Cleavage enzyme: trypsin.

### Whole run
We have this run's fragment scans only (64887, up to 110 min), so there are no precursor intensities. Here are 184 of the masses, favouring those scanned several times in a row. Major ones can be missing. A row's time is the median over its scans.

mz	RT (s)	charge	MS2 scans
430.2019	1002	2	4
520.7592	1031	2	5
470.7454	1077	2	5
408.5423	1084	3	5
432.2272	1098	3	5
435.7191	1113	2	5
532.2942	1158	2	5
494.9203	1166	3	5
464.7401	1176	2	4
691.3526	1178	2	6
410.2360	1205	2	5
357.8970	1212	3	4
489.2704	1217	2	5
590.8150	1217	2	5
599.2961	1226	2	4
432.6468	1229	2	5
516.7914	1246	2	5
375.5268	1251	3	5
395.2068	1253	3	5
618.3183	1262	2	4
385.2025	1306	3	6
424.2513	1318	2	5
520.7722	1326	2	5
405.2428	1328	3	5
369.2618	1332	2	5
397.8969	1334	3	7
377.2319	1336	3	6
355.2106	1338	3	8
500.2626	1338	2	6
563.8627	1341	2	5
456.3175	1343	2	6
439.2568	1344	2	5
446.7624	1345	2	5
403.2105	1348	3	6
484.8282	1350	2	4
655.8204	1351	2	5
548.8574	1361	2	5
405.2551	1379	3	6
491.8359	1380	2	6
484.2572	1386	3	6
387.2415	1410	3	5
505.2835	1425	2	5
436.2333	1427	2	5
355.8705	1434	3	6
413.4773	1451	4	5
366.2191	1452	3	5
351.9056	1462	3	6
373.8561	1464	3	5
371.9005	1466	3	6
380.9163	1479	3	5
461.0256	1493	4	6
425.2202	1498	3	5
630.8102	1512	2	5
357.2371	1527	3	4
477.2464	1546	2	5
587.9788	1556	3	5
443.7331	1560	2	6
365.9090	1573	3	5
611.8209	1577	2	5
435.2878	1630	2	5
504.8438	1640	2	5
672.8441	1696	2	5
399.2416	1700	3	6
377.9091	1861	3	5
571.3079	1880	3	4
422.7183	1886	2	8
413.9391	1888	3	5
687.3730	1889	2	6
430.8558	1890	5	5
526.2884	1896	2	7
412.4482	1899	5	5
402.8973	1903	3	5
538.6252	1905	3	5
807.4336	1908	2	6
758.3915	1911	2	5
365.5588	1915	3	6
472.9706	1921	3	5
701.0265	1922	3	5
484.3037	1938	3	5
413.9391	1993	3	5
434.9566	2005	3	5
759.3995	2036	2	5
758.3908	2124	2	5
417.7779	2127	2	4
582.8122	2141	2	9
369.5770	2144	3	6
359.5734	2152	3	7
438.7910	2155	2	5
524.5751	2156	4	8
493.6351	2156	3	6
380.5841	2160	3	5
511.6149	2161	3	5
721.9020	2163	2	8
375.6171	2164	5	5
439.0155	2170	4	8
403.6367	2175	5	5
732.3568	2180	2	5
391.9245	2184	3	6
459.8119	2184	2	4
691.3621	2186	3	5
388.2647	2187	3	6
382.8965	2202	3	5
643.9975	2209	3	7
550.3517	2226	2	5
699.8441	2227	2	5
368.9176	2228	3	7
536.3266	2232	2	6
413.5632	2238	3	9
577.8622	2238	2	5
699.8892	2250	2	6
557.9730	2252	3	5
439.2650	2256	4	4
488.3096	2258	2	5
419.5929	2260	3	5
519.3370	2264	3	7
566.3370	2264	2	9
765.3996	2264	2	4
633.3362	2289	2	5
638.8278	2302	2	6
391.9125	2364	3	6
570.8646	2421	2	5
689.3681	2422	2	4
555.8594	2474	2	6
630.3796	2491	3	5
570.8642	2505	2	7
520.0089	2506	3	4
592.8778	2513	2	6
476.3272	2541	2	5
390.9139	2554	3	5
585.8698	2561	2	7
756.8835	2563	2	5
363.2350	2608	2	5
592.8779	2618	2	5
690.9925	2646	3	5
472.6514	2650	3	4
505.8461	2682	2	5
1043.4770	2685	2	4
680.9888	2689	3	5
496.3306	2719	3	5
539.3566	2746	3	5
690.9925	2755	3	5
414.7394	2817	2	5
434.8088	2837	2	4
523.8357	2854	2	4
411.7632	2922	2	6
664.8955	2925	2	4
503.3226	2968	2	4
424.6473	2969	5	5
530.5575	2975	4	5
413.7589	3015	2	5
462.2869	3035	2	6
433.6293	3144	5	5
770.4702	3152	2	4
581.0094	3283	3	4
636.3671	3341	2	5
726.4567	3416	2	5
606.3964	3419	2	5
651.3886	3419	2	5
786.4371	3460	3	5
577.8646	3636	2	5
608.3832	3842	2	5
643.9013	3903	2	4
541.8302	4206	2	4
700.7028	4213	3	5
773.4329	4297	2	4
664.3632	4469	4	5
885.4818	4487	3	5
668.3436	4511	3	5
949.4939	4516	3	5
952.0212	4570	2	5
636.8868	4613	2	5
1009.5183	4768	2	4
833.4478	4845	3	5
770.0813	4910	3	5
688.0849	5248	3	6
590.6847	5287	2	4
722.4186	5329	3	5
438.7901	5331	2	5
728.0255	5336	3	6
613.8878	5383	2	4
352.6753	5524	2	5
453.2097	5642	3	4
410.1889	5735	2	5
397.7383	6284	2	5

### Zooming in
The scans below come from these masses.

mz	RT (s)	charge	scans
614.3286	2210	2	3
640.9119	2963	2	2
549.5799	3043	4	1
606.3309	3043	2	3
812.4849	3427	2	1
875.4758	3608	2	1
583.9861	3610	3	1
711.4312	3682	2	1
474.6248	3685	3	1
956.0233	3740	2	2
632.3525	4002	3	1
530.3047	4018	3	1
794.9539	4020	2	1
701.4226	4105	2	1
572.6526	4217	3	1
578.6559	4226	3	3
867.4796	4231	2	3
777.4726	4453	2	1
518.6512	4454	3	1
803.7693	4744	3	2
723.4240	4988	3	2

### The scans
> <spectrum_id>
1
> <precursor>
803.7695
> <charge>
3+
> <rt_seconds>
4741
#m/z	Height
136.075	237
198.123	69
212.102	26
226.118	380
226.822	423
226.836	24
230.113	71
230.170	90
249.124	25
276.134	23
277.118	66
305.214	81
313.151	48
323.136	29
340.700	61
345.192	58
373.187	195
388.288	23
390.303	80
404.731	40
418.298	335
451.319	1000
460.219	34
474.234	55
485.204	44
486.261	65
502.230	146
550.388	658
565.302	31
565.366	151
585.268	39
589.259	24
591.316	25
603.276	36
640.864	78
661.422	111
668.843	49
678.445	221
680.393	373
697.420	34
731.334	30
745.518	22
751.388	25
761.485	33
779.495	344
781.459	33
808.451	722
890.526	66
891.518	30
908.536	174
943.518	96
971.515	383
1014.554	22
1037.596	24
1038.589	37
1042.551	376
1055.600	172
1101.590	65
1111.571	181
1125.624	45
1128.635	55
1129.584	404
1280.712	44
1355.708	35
Peaks accounted for: y1 +K[TMTpro] 451.319; y2 +V 550.388; y3 +Q 678.445; y4 +T 779.495; y5 +E 908.536; y6 +F 1055.600; y8 +PQ 1280.712; y8 2+ 640.864; b1 +[TMTpro]-I 418.298; b2 +F 565.366; b3 +D 680.393; b4 +Q 808.451; b5 +Y 971.515; b6 +A 1042.551; b7 +S 1129.584; y3-NH3 661.422; y4-H2O 761.485; y5-H2O 890.526; y5-NH3 891.518; y6-H2O 1037.596; b7-H2O 1111.571; a1 390.303; a5 943.518; a6 1014.554; a7 1101.590; internal PQ-CO 198.123; internal TQ-H2O 212.102; internal PQ 226.118; internal TQ 230.113; internal FE-CO 249.124; internal QF 276.134; internal FE 277.118; internal SPQ 313.151; internal PQF 373.187; internal SPQF 460.219; internal PQFE 502.230; internal PQFET 603.276; internal PQFETQ 731.334; imm Y 136.075; cleaved tag 305.214
Best candidate: [TMTpro]-IFDQYASPQFETQVK[TMTpro]
Conf.: 0.99
Competing matches: n/a

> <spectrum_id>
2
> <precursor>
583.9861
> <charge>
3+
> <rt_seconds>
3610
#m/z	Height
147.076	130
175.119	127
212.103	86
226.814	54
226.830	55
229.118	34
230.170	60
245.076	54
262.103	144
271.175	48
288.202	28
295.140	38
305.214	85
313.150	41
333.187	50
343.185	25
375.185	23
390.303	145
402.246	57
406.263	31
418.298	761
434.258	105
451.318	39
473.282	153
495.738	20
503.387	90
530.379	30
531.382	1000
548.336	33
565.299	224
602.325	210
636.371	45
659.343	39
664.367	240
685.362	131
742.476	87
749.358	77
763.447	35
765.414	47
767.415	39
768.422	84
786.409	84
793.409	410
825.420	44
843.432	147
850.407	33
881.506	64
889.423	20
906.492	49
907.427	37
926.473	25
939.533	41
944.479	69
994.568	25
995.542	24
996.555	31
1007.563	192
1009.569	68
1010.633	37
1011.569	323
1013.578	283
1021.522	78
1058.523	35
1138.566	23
Peaks accounted for: y1 +R 175.119; y2 +L 288.202; y3 +N 402.246; y4 +A 473.282; y5 +E 602.325; y6 +M[Oxidation] 749.358; y6 2+ 375.185; y7 +T 850.407; y8 +G 907.427; b1 +[TMTpro]-L 418.298; b2 +I 531.382; b4 +PN 742.476; y2-NH3 271.175; y6-CH4SO 685.362; y6-CH4SO 2+ 343.185; y7-CH4SO 786.409; y8-CH4SO 843.432; y8-H2O 889.423; y9-CH4SO 944.479; y9-H2O 2+ 495.738; y10-CH4SO 1058.523; a1 390.303; a2 503.387; internal PN 212.103; internal PNT-H2O 295.140; internal PNT 313.150; cleaved tag 305.214
Best candidate: [TMTpro]-LIPNTGTM[Oxidation]EANLR
Conf.: 0.99
Competing matches: n/a
Likely co-fragmented peptide: [TMTpro]-EMVELDQ [z=2] - y1 147.076; y2 262.103; b2 565.299; b3 664.367; b4 793.409; b5 906.492; b6 1021.522

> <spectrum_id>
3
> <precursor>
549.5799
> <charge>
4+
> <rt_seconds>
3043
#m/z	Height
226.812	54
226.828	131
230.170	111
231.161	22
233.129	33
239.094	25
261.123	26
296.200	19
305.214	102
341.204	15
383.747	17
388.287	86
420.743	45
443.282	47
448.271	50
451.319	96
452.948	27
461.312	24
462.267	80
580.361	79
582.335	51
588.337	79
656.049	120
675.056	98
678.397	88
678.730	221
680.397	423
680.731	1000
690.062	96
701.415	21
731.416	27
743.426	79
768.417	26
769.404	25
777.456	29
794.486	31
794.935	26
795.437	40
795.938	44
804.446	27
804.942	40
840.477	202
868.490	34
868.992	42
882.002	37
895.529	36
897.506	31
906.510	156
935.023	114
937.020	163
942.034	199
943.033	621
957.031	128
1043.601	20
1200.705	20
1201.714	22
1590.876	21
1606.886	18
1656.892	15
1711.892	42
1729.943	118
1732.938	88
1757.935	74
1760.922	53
Peaks accounted for: y1 +K[TMTpro] 451.319; y2 +E 580.361; y3 +Y 743.426; y4 +P 840.477; y4 2+ 420.743; y6 2+ +EK[TMTpro] 701.415; b1 +[TMTpro]-R 461.312; b1 2+ 231.161; b3 2+ +YG 341.204; b4 +I 794.486; b5 2+ +E 462.267; b9 3+ 582.335; b4-NH3 777.456; b5-NH3 906.510; cleaved tag 305.214
Best candidate: [TMTpro]-RYGIEK[TMTpro]PYEK[TMTpro]
Conf.: 0.99
Competing matches: n/a

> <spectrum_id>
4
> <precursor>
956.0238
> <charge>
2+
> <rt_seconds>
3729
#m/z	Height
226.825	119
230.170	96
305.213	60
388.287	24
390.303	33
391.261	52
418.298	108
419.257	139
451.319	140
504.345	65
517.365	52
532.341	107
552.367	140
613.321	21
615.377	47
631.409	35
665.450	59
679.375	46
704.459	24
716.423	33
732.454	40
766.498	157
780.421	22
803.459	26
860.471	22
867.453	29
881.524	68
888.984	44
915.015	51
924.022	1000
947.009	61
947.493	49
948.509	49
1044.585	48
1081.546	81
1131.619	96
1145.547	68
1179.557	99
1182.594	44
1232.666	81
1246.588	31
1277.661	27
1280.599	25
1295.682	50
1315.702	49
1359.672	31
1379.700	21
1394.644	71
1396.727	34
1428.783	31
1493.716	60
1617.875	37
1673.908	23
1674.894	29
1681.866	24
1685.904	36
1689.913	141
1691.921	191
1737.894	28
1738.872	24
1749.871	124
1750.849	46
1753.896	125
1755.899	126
Peaks accounted for: y1 +K[TMTpro] 451.319; y2 +T 552.367; y3 +L 665.450; y4 +T 766.498; y5 +D 881.524; y6 +Y 1044.585; y7 +S 1131.619; y8 +T 1232.666; y9 +M[Oxidation] 1379.700; b1 +[TMTpro]-N 419.257; b2 +L 532.341; b3 +M[Oxidation] 679.375; b4 +T 780.421; b5 +S 867.453; b7 +YD 1145.547; b8 +T 1246.588; b9 +L 1359.672; y9-CH4SO 1315.702; y10-CH4SO 1428.783; b3-CH4SO 615.377; b4-CH4SO 716.423; b5-CH4SO 803.459; b7-CH4SO 1081.546; b8-CH4SO 1182.594; b9-CH4SO 1295.682; b10-CH4SO 1396.727; a1 391.261; a2 504.345; prec-CH4SO 2+ 924.022; prec-H2O 2+ 947.009; cleaved tag 305.213
Best candidate: [TMTpro]-NLM[Oxidation]TSYDTLTK[TMTpro]
Conf.: 0.99
Competing matches: n/a

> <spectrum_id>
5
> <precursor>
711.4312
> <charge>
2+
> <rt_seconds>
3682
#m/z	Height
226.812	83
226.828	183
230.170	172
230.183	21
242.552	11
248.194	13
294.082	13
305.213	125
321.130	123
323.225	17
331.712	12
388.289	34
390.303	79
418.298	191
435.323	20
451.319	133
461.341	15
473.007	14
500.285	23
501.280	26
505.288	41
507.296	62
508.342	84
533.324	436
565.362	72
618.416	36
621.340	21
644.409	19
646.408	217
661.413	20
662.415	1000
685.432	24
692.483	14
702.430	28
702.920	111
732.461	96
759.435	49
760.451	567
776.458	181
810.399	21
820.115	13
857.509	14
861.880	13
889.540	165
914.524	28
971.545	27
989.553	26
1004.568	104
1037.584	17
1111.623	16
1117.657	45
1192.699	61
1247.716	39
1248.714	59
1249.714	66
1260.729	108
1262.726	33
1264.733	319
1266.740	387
Peaks accounted for: y1 +K[TMTpro] 451.319; y2 +G 508.342; y3 +G 565.362; y4 +P 662.415; y4 2+ 331.712; y5 +N 776.458; y6 +L 889.540; y7 +D 1004.568; b1 +[TMTpro]-L 418.298; b2 +D 533.324; b3 +L 646.408; b4 +N 760.451; b5 +P 857.509; b6 +G 914.524; b7 +G 971.545; y4-H2O 644.409; y5-NH3 759.435; a1 390.303; a3 618.416; a4 732.461; prec-H2O 2+ 702.430; prec-NH3 2+ 702.920; cleaved tag 305.213
Best candidate: [TMTpro]-LDLNPGGK[TMTpro]
Conf.: 0.99
Competing matches: n/a

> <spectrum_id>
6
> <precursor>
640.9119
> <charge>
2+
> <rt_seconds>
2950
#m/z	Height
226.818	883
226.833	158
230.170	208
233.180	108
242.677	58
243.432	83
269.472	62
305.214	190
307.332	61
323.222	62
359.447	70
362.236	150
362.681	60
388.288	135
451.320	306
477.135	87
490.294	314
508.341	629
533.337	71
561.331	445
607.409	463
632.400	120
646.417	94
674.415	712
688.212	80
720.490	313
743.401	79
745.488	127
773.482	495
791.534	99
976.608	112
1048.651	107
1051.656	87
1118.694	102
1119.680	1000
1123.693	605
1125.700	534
Peaks accounted for: y1 +K[TMTpro] 451.320; y2 +G 508.341; y3 +V 607.409; y4 +L 720.490; y5 +A 791.534; b1 +[TMTpro]-G 362.236; b2 +Q 490.294; b3 +A 561.331; b4 +L 674.415; b5 +V 773.482; a3 533.337; a4 646.417; a5 745.488; prec-NH3 2+ 632.400; cleaved tag 305.214
Best candidate: [TMTpro]-GQALVGK[TMTpro]
Conf.: 0.99
Competing matches: n/a

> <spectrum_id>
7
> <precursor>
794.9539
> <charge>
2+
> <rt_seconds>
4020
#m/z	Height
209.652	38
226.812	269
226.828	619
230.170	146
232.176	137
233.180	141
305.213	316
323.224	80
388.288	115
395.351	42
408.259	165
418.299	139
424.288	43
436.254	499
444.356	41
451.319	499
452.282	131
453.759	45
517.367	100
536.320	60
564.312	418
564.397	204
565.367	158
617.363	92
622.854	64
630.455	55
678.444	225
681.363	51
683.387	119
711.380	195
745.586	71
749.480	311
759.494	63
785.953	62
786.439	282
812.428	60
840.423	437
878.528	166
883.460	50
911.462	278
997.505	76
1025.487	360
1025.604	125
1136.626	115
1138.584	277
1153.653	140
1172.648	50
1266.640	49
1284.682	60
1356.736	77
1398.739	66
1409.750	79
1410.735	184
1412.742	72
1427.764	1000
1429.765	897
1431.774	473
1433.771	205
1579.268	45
Peaks accounted for: y1 +K[TMTpro] 451.319; y2 +L 564.397; y3 +N 678.444; y4 +A 749.480; y5 +E 878.528; y6 +F 1025.604; y7 +Q 1153.653; b1 +[TMTpro]-M 436.254; b2 +Q 564.312; b3 +F 711.380; b4 +E 840.423; b5 +A 911.462; b7 +NL 1138.584; y7-NH3 1136.626; a1 408.259; a2 536.320; a3 683.387; a4 812.428; a5 883.460; prec-H2O 2+ 785.953; prec-NH3 2+ 786.439; cleaved tag 305.213
Best candidate: [TMTpro]-MQFEANLK[TMTpro]
Conf.: 0.99
Competing matches: n/a

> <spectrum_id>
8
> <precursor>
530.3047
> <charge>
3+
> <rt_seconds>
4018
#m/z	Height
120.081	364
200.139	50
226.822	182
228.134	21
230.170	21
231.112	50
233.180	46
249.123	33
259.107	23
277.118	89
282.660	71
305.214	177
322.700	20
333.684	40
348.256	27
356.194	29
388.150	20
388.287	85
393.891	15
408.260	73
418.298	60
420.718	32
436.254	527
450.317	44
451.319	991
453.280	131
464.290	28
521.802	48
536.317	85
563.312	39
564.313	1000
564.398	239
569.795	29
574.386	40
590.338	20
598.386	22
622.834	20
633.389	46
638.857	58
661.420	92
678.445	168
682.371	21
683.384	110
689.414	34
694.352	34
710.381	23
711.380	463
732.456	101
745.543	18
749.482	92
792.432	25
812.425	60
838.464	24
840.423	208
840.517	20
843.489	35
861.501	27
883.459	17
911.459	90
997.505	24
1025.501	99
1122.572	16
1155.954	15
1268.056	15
The same neutral mass as scan 7, in a different charge state and at about the same time. Shared peaks include scan 7's b2, b3, b4, b5, y1, y2, y3 and y4.
Peaks accounted for: y1 +K[TMTpro] 451.319; y2 +L 564.398; y3 +N 678.445; y4 +A 749.482; b1 +[TMTpro]-M 436.254; b2 +Q 564.313; b3 +F 711.380; b4 +E 840.423; b5 +A 911.459; b6 +N 1025.501; y3-NH3 661.420; y4-NH3 732.456; y5-NH3 861.501; b3-NH3 694.352; a1 408.260; a2 536.317; a3 683.384; a4 812.425; a5 883.459; a6 997.505; internal NL-CO 200.139; internal NL 228.134; internal FE-CO 249.123; internal FE-H2O 259.107; internal FE 277.118; imm F 120.081; cleaved tag 305.214
Best candidate: [TMTpro]-MQFEANLK[TMTpro]
Conf.: 0.99
Competing matches: n/a

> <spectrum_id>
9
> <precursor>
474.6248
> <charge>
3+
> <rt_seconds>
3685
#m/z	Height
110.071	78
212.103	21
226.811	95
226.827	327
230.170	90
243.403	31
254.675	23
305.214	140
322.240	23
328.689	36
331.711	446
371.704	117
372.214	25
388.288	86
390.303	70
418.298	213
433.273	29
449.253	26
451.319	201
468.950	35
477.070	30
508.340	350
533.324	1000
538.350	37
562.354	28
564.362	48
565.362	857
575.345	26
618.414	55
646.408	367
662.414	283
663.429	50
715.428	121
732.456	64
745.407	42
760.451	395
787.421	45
Same neutral mass as scan 5, in a different charge state and at about the same time. Shared peaks include that scan's b2, b3, b4, y1, y2, y3, y4 and y4 2+.
Peaks accounted for: y1 +K[TMTpro] 451.319; y2 +G 508.340; y2 2+ 254.675; y3 +G 565.362; y4 +P 662.414; y4 2+ 331.711; b1 +[TMTpro]-L 418.298; b2 +D 533.324; b3 +L 646.408; b4 +N 760.451; a1 390.303; a3 618.414; a4 732.456; prec-NH3 3+ 468.950; internal NP 212.103; cleaved tag 305.214
Best candidate: [TMTpro]-LDLNPGGK[TMTpro]
Conf.: 0.99
Competing matches: n/a

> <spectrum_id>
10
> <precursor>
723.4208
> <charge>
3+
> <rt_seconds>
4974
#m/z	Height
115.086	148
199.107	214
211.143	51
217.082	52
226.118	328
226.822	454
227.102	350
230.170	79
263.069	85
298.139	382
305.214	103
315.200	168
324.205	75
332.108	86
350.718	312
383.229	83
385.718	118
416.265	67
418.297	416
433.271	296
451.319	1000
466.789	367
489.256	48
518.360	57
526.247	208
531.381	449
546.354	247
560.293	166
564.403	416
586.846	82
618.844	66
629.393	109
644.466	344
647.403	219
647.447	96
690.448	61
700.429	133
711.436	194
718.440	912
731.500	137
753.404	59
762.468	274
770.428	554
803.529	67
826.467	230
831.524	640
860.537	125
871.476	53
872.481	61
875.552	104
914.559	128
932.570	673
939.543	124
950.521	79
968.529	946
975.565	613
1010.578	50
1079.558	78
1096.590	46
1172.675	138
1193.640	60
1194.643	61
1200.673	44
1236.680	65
Peaks accounted for: y1 +K[TMTpro] 451.319; y2 +L 564.403; y3 +M[Oxidation] 711.436; y4 +D 826.467; y5 +L 939.543; y6 +A 1010.578; y8 +PE 1236.680; y8 2+ 618.844; b1 +[TMTpro]-Q 433.271; b2 +I 546.354; b3 +T 647.403; b4 +A 718.440; b5 +I 831.524; b6 +T 932.570; y4-CH4SO 762.468; y5-CH4SO 875.552; y8-CH4SO 1172.675; y8-CH4SO 2+ 586.846; b3-H2O 629.393; b4-H2O 700.429; b6-H2O 914.559; a2 518.360; a4 690.448; a5 803.529; internal PEA 298.139; internal AITP 383.229; internal PEALD 526.247; cleaved tag 305.214
Best candidate: [TMTpro]-QITAITPEALDM[Oxidation]LK[TMTpro]
Conf.: 0.99
Competing matches: n/a
Likely co-fragmented peptide: [TMTpro]-LILSEDPQPTPLAWQR [z=3] - y3 489.256; b2 531.381; y4 560.293; b3 644.466; b4 731.500; y6 770.428; b5 860.537; y7 871.476; y8 968.529; b6 975.565; y9 1096.590; y10 1193.640; b8 1200.673

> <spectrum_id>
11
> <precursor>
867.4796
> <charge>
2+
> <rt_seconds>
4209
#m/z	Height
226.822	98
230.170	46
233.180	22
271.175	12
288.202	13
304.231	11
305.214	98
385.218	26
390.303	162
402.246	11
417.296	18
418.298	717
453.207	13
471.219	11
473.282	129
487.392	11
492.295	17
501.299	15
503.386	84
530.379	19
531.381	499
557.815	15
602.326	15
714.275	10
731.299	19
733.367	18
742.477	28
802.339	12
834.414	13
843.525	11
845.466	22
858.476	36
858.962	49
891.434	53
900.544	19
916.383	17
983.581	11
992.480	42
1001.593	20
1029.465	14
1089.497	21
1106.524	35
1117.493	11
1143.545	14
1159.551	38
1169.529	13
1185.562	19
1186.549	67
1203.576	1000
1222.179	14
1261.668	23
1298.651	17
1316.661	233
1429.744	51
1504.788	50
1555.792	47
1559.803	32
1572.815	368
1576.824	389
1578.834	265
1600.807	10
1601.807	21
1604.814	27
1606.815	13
Against scan 2, the neutral mass is about 15.99 Da lighter. The peaks in common include scan 2's b1, b2, b4, y2, y3, y4 and y5. Shifted by that mass: scan 2's y6 to 733.367, y7 to 834.414, y8 to 891.434.
Peaks accounted for: y2 +LR 288.202; y3 +N 402.246; y4 +A 473.282; y5 +E 602.326; y6 +M 733.367; y7 +T 834.414; y8 +G 891.434; y9 +T 992.480; y10 +N 1106.524; y11 +P 1203.576; y12 +I 1316.661; b1 +[TMTpro]-L 418.298; b2 +I 531.381; b4 +PN 742.477; b5 +T 843.525; b6 +G 900.544; b7 +T 1001.593; b9 +ME 1261.668; y2-NH3 271.175; y3-NH3 385.218; y10-NH3 1089.497; y11-H2O 1185.562; y11-NH3 1186.549; y12-H2O 1298.651; b7-H2O 983.581; a1 390.303; a2 503.386; prec-H2O 2+ 858.476; prec-NH3 2+ 858.962; internal PNTGT 471.219; cleaved tag 305.214
Best candidate: [TMTpro]-LIPNTGTMEANLR
Conf.: 0.99
Competing matches: n/a

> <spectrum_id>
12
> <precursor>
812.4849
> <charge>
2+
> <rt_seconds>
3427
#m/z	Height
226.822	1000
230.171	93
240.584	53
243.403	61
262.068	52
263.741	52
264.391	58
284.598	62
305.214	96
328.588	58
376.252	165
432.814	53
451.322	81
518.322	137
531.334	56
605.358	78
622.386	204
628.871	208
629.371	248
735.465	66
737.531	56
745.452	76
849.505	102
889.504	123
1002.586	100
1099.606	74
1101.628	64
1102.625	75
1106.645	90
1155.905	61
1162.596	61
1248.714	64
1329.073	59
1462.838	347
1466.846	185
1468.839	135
Peaks accounted for: y1 +K[TMTpro] 451.322; y4 +GGG 622.386; y5 +L 735.465; y6 +N 849.505; y9 +SGL 1106.645; y11 +AA 1248.714; b1 +[TMTpro]-A 376.252; b3 +AA 518.322; b4 +S 605.358; b7 +GLN 889.504; b8 +L 1002.586; b10-NH3 1099.606; cleaved tag 305.214
Best candidate: [TMTpro]-AAASGLNLGGGK[TMTpro]
Conf.: 0.99
Competing matches: n/a

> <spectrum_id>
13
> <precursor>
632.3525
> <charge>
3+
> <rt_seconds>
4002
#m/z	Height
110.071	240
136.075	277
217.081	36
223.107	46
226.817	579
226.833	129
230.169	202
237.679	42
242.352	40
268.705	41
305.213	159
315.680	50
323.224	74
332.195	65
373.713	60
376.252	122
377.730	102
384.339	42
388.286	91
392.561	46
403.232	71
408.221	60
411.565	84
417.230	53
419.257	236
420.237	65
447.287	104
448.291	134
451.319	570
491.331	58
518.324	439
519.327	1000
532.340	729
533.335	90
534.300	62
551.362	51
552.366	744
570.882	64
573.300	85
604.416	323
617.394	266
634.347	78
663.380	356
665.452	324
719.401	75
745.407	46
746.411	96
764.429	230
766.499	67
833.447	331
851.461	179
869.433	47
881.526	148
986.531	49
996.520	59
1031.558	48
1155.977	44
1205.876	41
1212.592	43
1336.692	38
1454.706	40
Compared with scan 4, the neutral mass is about 16.00 Da lighter. The peaks in common include scan 4's b1, b2, y1, y2, y3, y4 and y5. Moved by the same mass: scan 4's b3 to 663.380, b4 to 764.429, b5 to 851.461.
Peaks accounted for: y1 +K[TMTpro] 451.319; y2 +T 552.366; y3 +L 665.452; y4 +T 766.499; y5 +D 881.526; b1 +[TMTpro]-N 419.257; b2 +L 532.340; b3 +M 663.380; b4 +T 764.429; b5 +S 851.461; b4-H2O 746.411; b5-H2O 833.447; b6-H2O 996.520; b8-H2O 1212.592; internal DT 217.081; imm Y 136.075; cleaved tag 305.213
Best candidate: [TMTpro]-NLMTSYDTLTK[TMTpro]
Conf.: 0.99
Competing matches: n/a

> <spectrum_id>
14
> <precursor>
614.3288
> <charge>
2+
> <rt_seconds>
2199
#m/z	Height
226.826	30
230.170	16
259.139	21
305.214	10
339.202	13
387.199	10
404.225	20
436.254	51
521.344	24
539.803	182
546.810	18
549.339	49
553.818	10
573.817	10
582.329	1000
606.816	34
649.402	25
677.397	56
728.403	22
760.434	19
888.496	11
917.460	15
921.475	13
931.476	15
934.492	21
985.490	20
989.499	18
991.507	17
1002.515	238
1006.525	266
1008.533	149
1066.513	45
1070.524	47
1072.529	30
Peaks accounted for: y3 +QTR 404.225; b1 +[TMTpro]-M 436.254; b2 +I 549.339; b3 +Q 677.397; y2-NH3 259.139; y3-NH3 387.199; y6-CH4SO 728.403; b4-CH4SO 760.434; b5-CH4SO 888.496; b5-H2O 934.492; a2 521.344; a3 649.402; prec-CH4SO 2+ 582.329; cleaved tag 305.214
Best candidate: [TMTpro]-MIQM[Oxidation]QTR
Conf.: 0.90
Competing matches: n/a

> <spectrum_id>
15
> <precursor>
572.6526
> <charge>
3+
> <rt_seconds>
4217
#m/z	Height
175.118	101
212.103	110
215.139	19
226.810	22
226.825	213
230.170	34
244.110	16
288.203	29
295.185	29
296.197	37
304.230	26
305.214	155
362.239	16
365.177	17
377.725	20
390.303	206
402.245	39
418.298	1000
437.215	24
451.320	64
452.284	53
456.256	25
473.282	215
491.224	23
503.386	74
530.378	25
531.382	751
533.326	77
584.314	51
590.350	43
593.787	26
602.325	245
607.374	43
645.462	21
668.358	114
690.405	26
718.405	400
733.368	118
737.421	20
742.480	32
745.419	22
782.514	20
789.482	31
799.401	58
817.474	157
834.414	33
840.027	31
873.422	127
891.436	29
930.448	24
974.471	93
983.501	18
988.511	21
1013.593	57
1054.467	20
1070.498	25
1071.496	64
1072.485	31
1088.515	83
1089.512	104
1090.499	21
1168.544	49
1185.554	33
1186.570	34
Peaks accounted for: none made
Best candidate: unidentified

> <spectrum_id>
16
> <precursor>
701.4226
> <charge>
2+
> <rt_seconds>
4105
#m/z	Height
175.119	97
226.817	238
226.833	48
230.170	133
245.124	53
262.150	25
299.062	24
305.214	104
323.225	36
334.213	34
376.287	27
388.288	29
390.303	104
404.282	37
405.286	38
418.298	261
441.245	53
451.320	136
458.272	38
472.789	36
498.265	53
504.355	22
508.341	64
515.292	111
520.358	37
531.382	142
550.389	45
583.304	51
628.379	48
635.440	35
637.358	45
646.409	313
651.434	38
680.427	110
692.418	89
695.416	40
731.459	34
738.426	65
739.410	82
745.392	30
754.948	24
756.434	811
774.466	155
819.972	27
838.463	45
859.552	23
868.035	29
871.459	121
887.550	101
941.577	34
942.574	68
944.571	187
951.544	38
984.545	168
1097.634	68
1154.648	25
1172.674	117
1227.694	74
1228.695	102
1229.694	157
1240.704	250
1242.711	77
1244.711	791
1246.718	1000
Peaks accounted for: y1 +R 175.119; y2 +S 262.150; y4 +PV 458.272; y5 +G 515.292; y6 +L 628.379; y7 +Q 756.434; y8 +D 871.459; y9 +I 984.545; b1 +[TMTpro]-L 418.298; b2 +I 531.382; b3 +D 646.409; b4 +Q 774.466; b5 +L 887.550; b6 +G 944.571; y2-NH3 245.124; y4-NH3 441.245; y5-NH3 498.265; y7-H2O 738.426; y7-NH3 739.410; a1 390.303; a5 859.552; prec-H2O 2+ 692.418; cleaved tag 305.214
Best candidate: [TMTpro]-LIDQLGPVSR
Conf.: 0.99
Competing matches: n/a

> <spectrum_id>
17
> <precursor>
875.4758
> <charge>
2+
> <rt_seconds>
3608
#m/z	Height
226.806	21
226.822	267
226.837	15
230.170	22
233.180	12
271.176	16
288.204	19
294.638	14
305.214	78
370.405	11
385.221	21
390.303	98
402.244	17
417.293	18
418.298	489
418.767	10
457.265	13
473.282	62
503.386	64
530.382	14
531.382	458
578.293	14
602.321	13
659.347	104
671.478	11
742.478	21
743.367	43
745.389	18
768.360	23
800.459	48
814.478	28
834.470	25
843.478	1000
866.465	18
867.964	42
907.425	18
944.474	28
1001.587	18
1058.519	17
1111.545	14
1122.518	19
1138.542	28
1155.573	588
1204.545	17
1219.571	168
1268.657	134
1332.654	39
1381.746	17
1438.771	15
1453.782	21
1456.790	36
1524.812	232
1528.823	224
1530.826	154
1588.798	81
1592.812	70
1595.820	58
The same neutral mass as scan 2, at another charge and at about the same time. Shared peaks include scan 2's b1, b2, b4, y2, y3, y4, y5 and y8.
Peaks accounted for: y2 +LR 288.204; y3 +N 402.244; y4 +A 473.282; y5 +E 602.321; y8 +GTM[Oxidation] 907.425; y10 +NT 1122.518; y11 +P 1219.571; y12 +I 1332.654; b1 +[TMTpro]-L 418.298; b2 +I 531.382; b4 +PN 742.478; b7 +TGT 1001.587; y2-NH3 271.176; y3-NH3 385.221; y9-CH4SO 944.474; y10-CH4SO 1058.519; y11-CH4SO 1155.573; y12-CH4SO 1268.657; a1 390.303; a2 503.386; prec-CH4SO 2+ 843.478; prec-H2O 2+ 866.465; cleaved tag 305.214
Best candidate: [TMTpro]-LIPNTGTM[Oxidation]EANLR
Conf.: 0.99
Competing matches: n/a

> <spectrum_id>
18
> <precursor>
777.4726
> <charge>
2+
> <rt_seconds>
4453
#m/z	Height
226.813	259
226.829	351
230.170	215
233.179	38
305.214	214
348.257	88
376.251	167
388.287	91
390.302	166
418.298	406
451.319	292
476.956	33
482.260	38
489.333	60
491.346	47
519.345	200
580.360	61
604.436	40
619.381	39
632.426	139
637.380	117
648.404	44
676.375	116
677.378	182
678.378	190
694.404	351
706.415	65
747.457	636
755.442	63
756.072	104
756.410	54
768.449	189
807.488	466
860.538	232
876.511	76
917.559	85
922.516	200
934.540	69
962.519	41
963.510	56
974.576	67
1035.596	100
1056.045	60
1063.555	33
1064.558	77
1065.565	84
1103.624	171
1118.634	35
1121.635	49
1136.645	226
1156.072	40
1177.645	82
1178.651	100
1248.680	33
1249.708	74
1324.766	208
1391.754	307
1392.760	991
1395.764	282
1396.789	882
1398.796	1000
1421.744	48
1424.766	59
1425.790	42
Peaks accounted for: y1 +K[TMTpro] 451.319; y2 +E 580.360; y3 +G 637.380; y4 +G 694.404; y5 +L 807.488; y6 +D 922.516; y7 +L 1035.596; y8 +T 1136.645; b1 +[TMTpro]-L 418.298; b2 +T 519.345; b3 +L 632.426; b4 +D 747.457; b5 +L 860.538; b6 +G 917.559; b7 +G 974.576; b8 +E 1103.624; y4-NH3 677.378; y8-H2O 1118.634; a1 390.302; a2 491.346; a3 604.436; cleaved tag 305.214
Best candidate: [TMTpro]-LTLDLGGEK[TMTpro]
Conf.: 0.99
Competing matches: n/a

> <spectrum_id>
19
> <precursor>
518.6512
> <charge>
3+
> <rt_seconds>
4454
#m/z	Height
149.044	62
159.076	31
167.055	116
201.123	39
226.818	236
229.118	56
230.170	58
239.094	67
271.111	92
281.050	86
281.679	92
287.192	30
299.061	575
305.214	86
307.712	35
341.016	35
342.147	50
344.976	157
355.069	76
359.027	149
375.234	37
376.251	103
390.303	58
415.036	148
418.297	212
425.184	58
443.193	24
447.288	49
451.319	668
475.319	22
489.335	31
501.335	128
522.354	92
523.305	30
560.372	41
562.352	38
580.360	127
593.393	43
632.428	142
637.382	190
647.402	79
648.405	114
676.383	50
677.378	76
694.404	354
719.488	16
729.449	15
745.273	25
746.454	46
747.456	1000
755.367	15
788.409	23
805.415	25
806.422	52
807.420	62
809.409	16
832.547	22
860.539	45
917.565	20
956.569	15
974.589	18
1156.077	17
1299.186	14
The same neutral mass as scan 18, at another charge and at about the same time. Recurring here: that scan's b4, b5, b6, b7, y1, y2, y3 and y4.
Peaks accounted for: y1 +K[TMTpro] 451.319; y2 +E 580.360; y3 +G 637.382; y4 +G 694.404; b1 +[TMTpro]-L 418.297; b3 +TL 632.428; b4 +D 747.456; b5 +L 860.539; b6 +G 917.565; b7 +G 974.589; y2-H2O 562.352; y2-H2O 2+ 281.679; y4-NH3 677.378; b2-H2O 501.335; b4-H2O 729.449; b7-H2O 956.569; a1 390.303; a5 832.547; internal LD-CO 201.123; internal LD 229.118; cleaved tag 305.214
Best candidate: [TMTpro]-LTLDLGGEK[TMTpro]
Conf.: 0.99
Competing matches: n/a

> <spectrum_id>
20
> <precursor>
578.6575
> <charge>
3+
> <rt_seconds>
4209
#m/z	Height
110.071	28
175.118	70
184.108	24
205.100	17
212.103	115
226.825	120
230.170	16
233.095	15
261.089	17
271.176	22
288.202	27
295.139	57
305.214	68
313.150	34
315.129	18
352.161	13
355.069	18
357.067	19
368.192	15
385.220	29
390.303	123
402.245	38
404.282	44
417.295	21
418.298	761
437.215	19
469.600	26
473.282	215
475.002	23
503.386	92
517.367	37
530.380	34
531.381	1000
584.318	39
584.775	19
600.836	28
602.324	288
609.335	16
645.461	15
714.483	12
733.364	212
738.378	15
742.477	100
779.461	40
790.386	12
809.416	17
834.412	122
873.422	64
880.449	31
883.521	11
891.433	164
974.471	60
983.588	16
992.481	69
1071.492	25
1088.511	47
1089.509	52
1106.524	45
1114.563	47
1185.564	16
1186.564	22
The same neutral mass as scan 11, in a different charge state and at about the same time. Shared peaks include that scan's y3, y4, y5, y6, y7, y8, y9 and y10.
Peaks accounted for: y1 +R 175.118; y2 +L 288.202; y3 +N 402.245; y4 +A 473.282; y5 +E 602.324; y6 +M 733.364; y7 +T 834.412; y8 +G 891.433; y9 +T 992.481; y10 +N 1106.524; b1 +[TMTpro]-L 418.298; b2 +I 531.381; b4 +PN 742.477; y2-NH3 271.176; y3-NH3 385.220; y5-H2O 584.318; y8-H2O 873.422; y8-H2O 2+ 437.215; y9-H2O 974.471; y10-H2O 1088.511; y11-H2O 1185.564; b6-NH3 883.521; b7-H2O 983.588; a1 390.303; a2 503.386; a4 714.483; internal PN-CO 184.108; internal TM-CO 205.100; internal PN 212.103; internal TM 233.095; internal ME 261.089; internal PNT-H2O 295.139; internal PNT 313.150; internal EAN 315.129; cleaved tag 305.214; y10-H2O iso1 1089.509; y11-H2O iso1 1186.564
Best candidate: [TMTpro]-LIPNTGTMEANLR
Conf.: 0.99
Competing matches: n/a
Likely co-fragmented peptide: [TMTpro]-VIFDVAHNPHAAEYLTGR [z=4] - b2 517.367; y5 609.335; y6 738.378; b4 779.461; y7 809.416; y8 880.449; y10 1114.563

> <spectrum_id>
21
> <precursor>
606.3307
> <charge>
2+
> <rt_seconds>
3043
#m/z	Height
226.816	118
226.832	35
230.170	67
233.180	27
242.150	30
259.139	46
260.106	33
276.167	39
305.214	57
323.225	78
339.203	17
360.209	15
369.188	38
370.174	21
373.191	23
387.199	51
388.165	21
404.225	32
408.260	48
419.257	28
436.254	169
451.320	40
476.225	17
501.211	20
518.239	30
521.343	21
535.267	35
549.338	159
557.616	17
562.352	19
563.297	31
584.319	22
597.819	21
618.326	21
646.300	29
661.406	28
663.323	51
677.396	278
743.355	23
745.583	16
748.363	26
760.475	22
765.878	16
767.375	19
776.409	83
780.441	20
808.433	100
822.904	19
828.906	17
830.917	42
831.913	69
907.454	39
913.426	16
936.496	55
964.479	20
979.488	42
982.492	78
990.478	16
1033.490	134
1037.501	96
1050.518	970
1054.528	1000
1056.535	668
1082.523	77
Against scan 14, this peptide measures about 16.00 Da lighter. The peaks in common include that scan's b1, b2, b3 and y3.
Peaks accounted for: y2 +TR 276.167; y3 +Q 404.225; y4 +M 535.267; y5 +Q 663.323; y6 +I 776.409; b1 +[TMTpro]-M 436.254; b2 +I 549.338; b3 +Q 677.396; b4 +M 808.433; b5 +Q 936.496; y2-NH3 259.139; y3-NH3 387.199; y4-NH3 518.239; y5-NH3 646.300; a1 408.260; a2 521.343; a4 780.441; prec-NH3 2+ 597.819; internal IQM 373.191; internal QMQ 388.165; cleaved tag 305.214
Best candidate: [TMTpro]-MIQMQTR
Conf.: 0.99
Competing matches: n/a

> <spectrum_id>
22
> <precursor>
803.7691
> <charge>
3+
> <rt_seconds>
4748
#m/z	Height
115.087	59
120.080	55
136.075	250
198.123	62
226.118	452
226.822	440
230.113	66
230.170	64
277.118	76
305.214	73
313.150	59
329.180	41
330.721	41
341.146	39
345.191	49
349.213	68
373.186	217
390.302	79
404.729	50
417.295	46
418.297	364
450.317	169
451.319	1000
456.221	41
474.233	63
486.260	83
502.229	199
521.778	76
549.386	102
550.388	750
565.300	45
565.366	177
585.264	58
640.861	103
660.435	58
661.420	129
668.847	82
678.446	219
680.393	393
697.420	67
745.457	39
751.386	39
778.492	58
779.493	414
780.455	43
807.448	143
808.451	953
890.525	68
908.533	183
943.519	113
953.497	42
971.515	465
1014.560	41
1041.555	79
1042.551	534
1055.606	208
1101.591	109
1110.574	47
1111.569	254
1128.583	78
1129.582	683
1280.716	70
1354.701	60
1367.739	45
The same precursor as scan 1 and at about the same time. The peaks in common include that scan's y1, y2, y3, y4, y5, y6, y8 and y8 2+.
Peaks accounted for: y1 +K[TMTpro] 451.319; y2 +V 550.388; y3 +Q 678.446; y4 +T 779.493; y5 +E 908.533; y6 +F 1055.606; y8 +PQ 1280.716; y8 2+ 640.861; y9 +S 1367.739; b1 +[TMTpro]-I 418.297; b2 +F 565.366; b3 +D 680.393; b4 +Q 808.451; b5 +Y 971.515; b6 +A 1042.551; b7 +S 1129.582; b9 +PQ 1354.701; y3-H2O 660.435; y3-NH3 661.420; y5-H2O 890.525; b5-H2O 953.497; b7-H2O 1111.569; a1 390.302; a4 780.455; a5 943.519; a6 1014.560; a7 1101.591; internal PQ-CO 198.123; internal PQ 226.118; internal TQ 230.113; internal FE 277.118; internal SPQ 313.150; internal TQV 329.180; internal PQF 373.186; internal PQFE 502.229; imm F 120.080; imm Y 136.075; cleaved tag 305.214
Best candidate: [TMTpro]-IFDQYASPQFETQVK[TMTpro]
Conf.: 0.99
Competing matches: n/a

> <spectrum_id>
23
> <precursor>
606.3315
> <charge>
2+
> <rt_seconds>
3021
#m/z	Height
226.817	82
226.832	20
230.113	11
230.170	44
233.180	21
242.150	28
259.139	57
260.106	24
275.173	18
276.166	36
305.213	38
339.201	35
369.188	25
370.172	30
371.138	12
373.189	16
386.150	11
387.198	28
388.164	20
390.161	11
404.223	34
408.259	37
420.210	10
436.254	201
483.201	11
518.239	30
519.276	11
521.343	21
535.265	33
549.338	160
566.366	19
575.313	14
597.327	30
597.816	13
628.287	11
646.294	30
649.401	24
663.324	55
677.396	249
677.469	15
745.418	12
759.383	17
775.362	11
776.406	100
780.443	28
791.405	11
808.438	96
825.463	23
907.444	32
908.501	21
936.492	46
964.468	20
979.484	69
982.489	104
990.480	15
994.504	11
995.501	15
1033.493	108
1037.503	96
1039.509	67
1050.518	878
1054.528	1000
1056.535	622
Same precursor as scan 21 and at about the same time. The peaks in common include scan 21's b3, b4, b5, y2, y3, y4, y5 and y6.
Peaks accounted for: y2 +TR 276.166; y3 +Q 404.223; y4 +M 535.265; y5 +Q 663.324; y6 +I 776.406; b1 +[TMTpro]-M 436.254; b2 +I 549.338; b3 +Q 677.396; b4 +M 808.438; b5 +Q 936.492; y2-NH3 259.139; y3-NH3 387.198; y4-NH3 518.239; y5-NH3 646.294; y6-NH3 759.383; b4-NH3 791.405; a1 408.259; a2 521.343; a3 649.401; a4 780.443; a5 908.501; prec-H2O 2+ 597.327; prec-NH3 2+ 597.816; internal IQM 373.189; internal QMQ 388.164; cleaved tag 305.213
Best candidate: [TMTpro]-MIQMQTR
Conf.: 0.99
Competing matches: n/a

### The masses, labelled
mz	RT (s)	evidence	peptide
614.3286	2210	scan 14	[TMTpro]-MIQM[Oxidation]QTR
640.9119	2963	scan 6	[TMTpro]-GQALVGK[TMTpro]
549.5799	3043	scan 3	[TMTpro]-RYGIEK[TMTpro]PYEK[TMTpro]
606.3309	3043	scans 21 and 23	[TMTpro]-MIQMQTR
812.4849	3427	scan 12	[TMTpro]-AAASGLNLGGGK[TMTpro]
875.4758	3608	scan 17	[TMTpro]-LIPNTGTM[Oxidation]EANLR
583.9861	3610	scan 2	[TMTpro]-LIPNTGTM[Oxidation]EANLR
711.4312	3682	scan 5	[TMTpro]-LDLNPGGK[TMTpro]
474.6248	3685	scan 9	[TMTpro]-LDLNPGGK[TMTpro]
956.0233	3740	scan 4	[TMTpro]-NLM[Oxidation]TSYDTLTK[TMTpro]
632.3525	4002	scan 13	[TMTpro]-NLMTSYDTLTK[TMTpro]
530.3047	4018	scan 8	[TMTpro]-MQFEANLK[TMTpro]
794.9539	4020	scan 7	[TMTpro]-MQFEANLK[TMTpro]
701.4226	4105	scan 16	[TMTpro]-LIDQLGPVSR
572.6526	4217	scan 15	not assigned
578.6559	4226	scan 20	[TMTpro]-LIPNTGTMEANLR
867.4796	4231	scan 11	[TMTpro]-LIPNTGTMEANLR
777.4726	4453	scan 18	[TMTpro]-LTLDLGGEK[TMTpro]
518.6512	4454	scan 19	[TMTpro]-LTLDLGGEK[TMTpro]
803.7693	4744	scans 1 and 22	[TMTpro]-IFDQYASPQFETQVK[TMTpro]
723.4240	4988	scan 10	[TMTpro]-QITAITPEALDM[Oxidation]LK[TMTpro]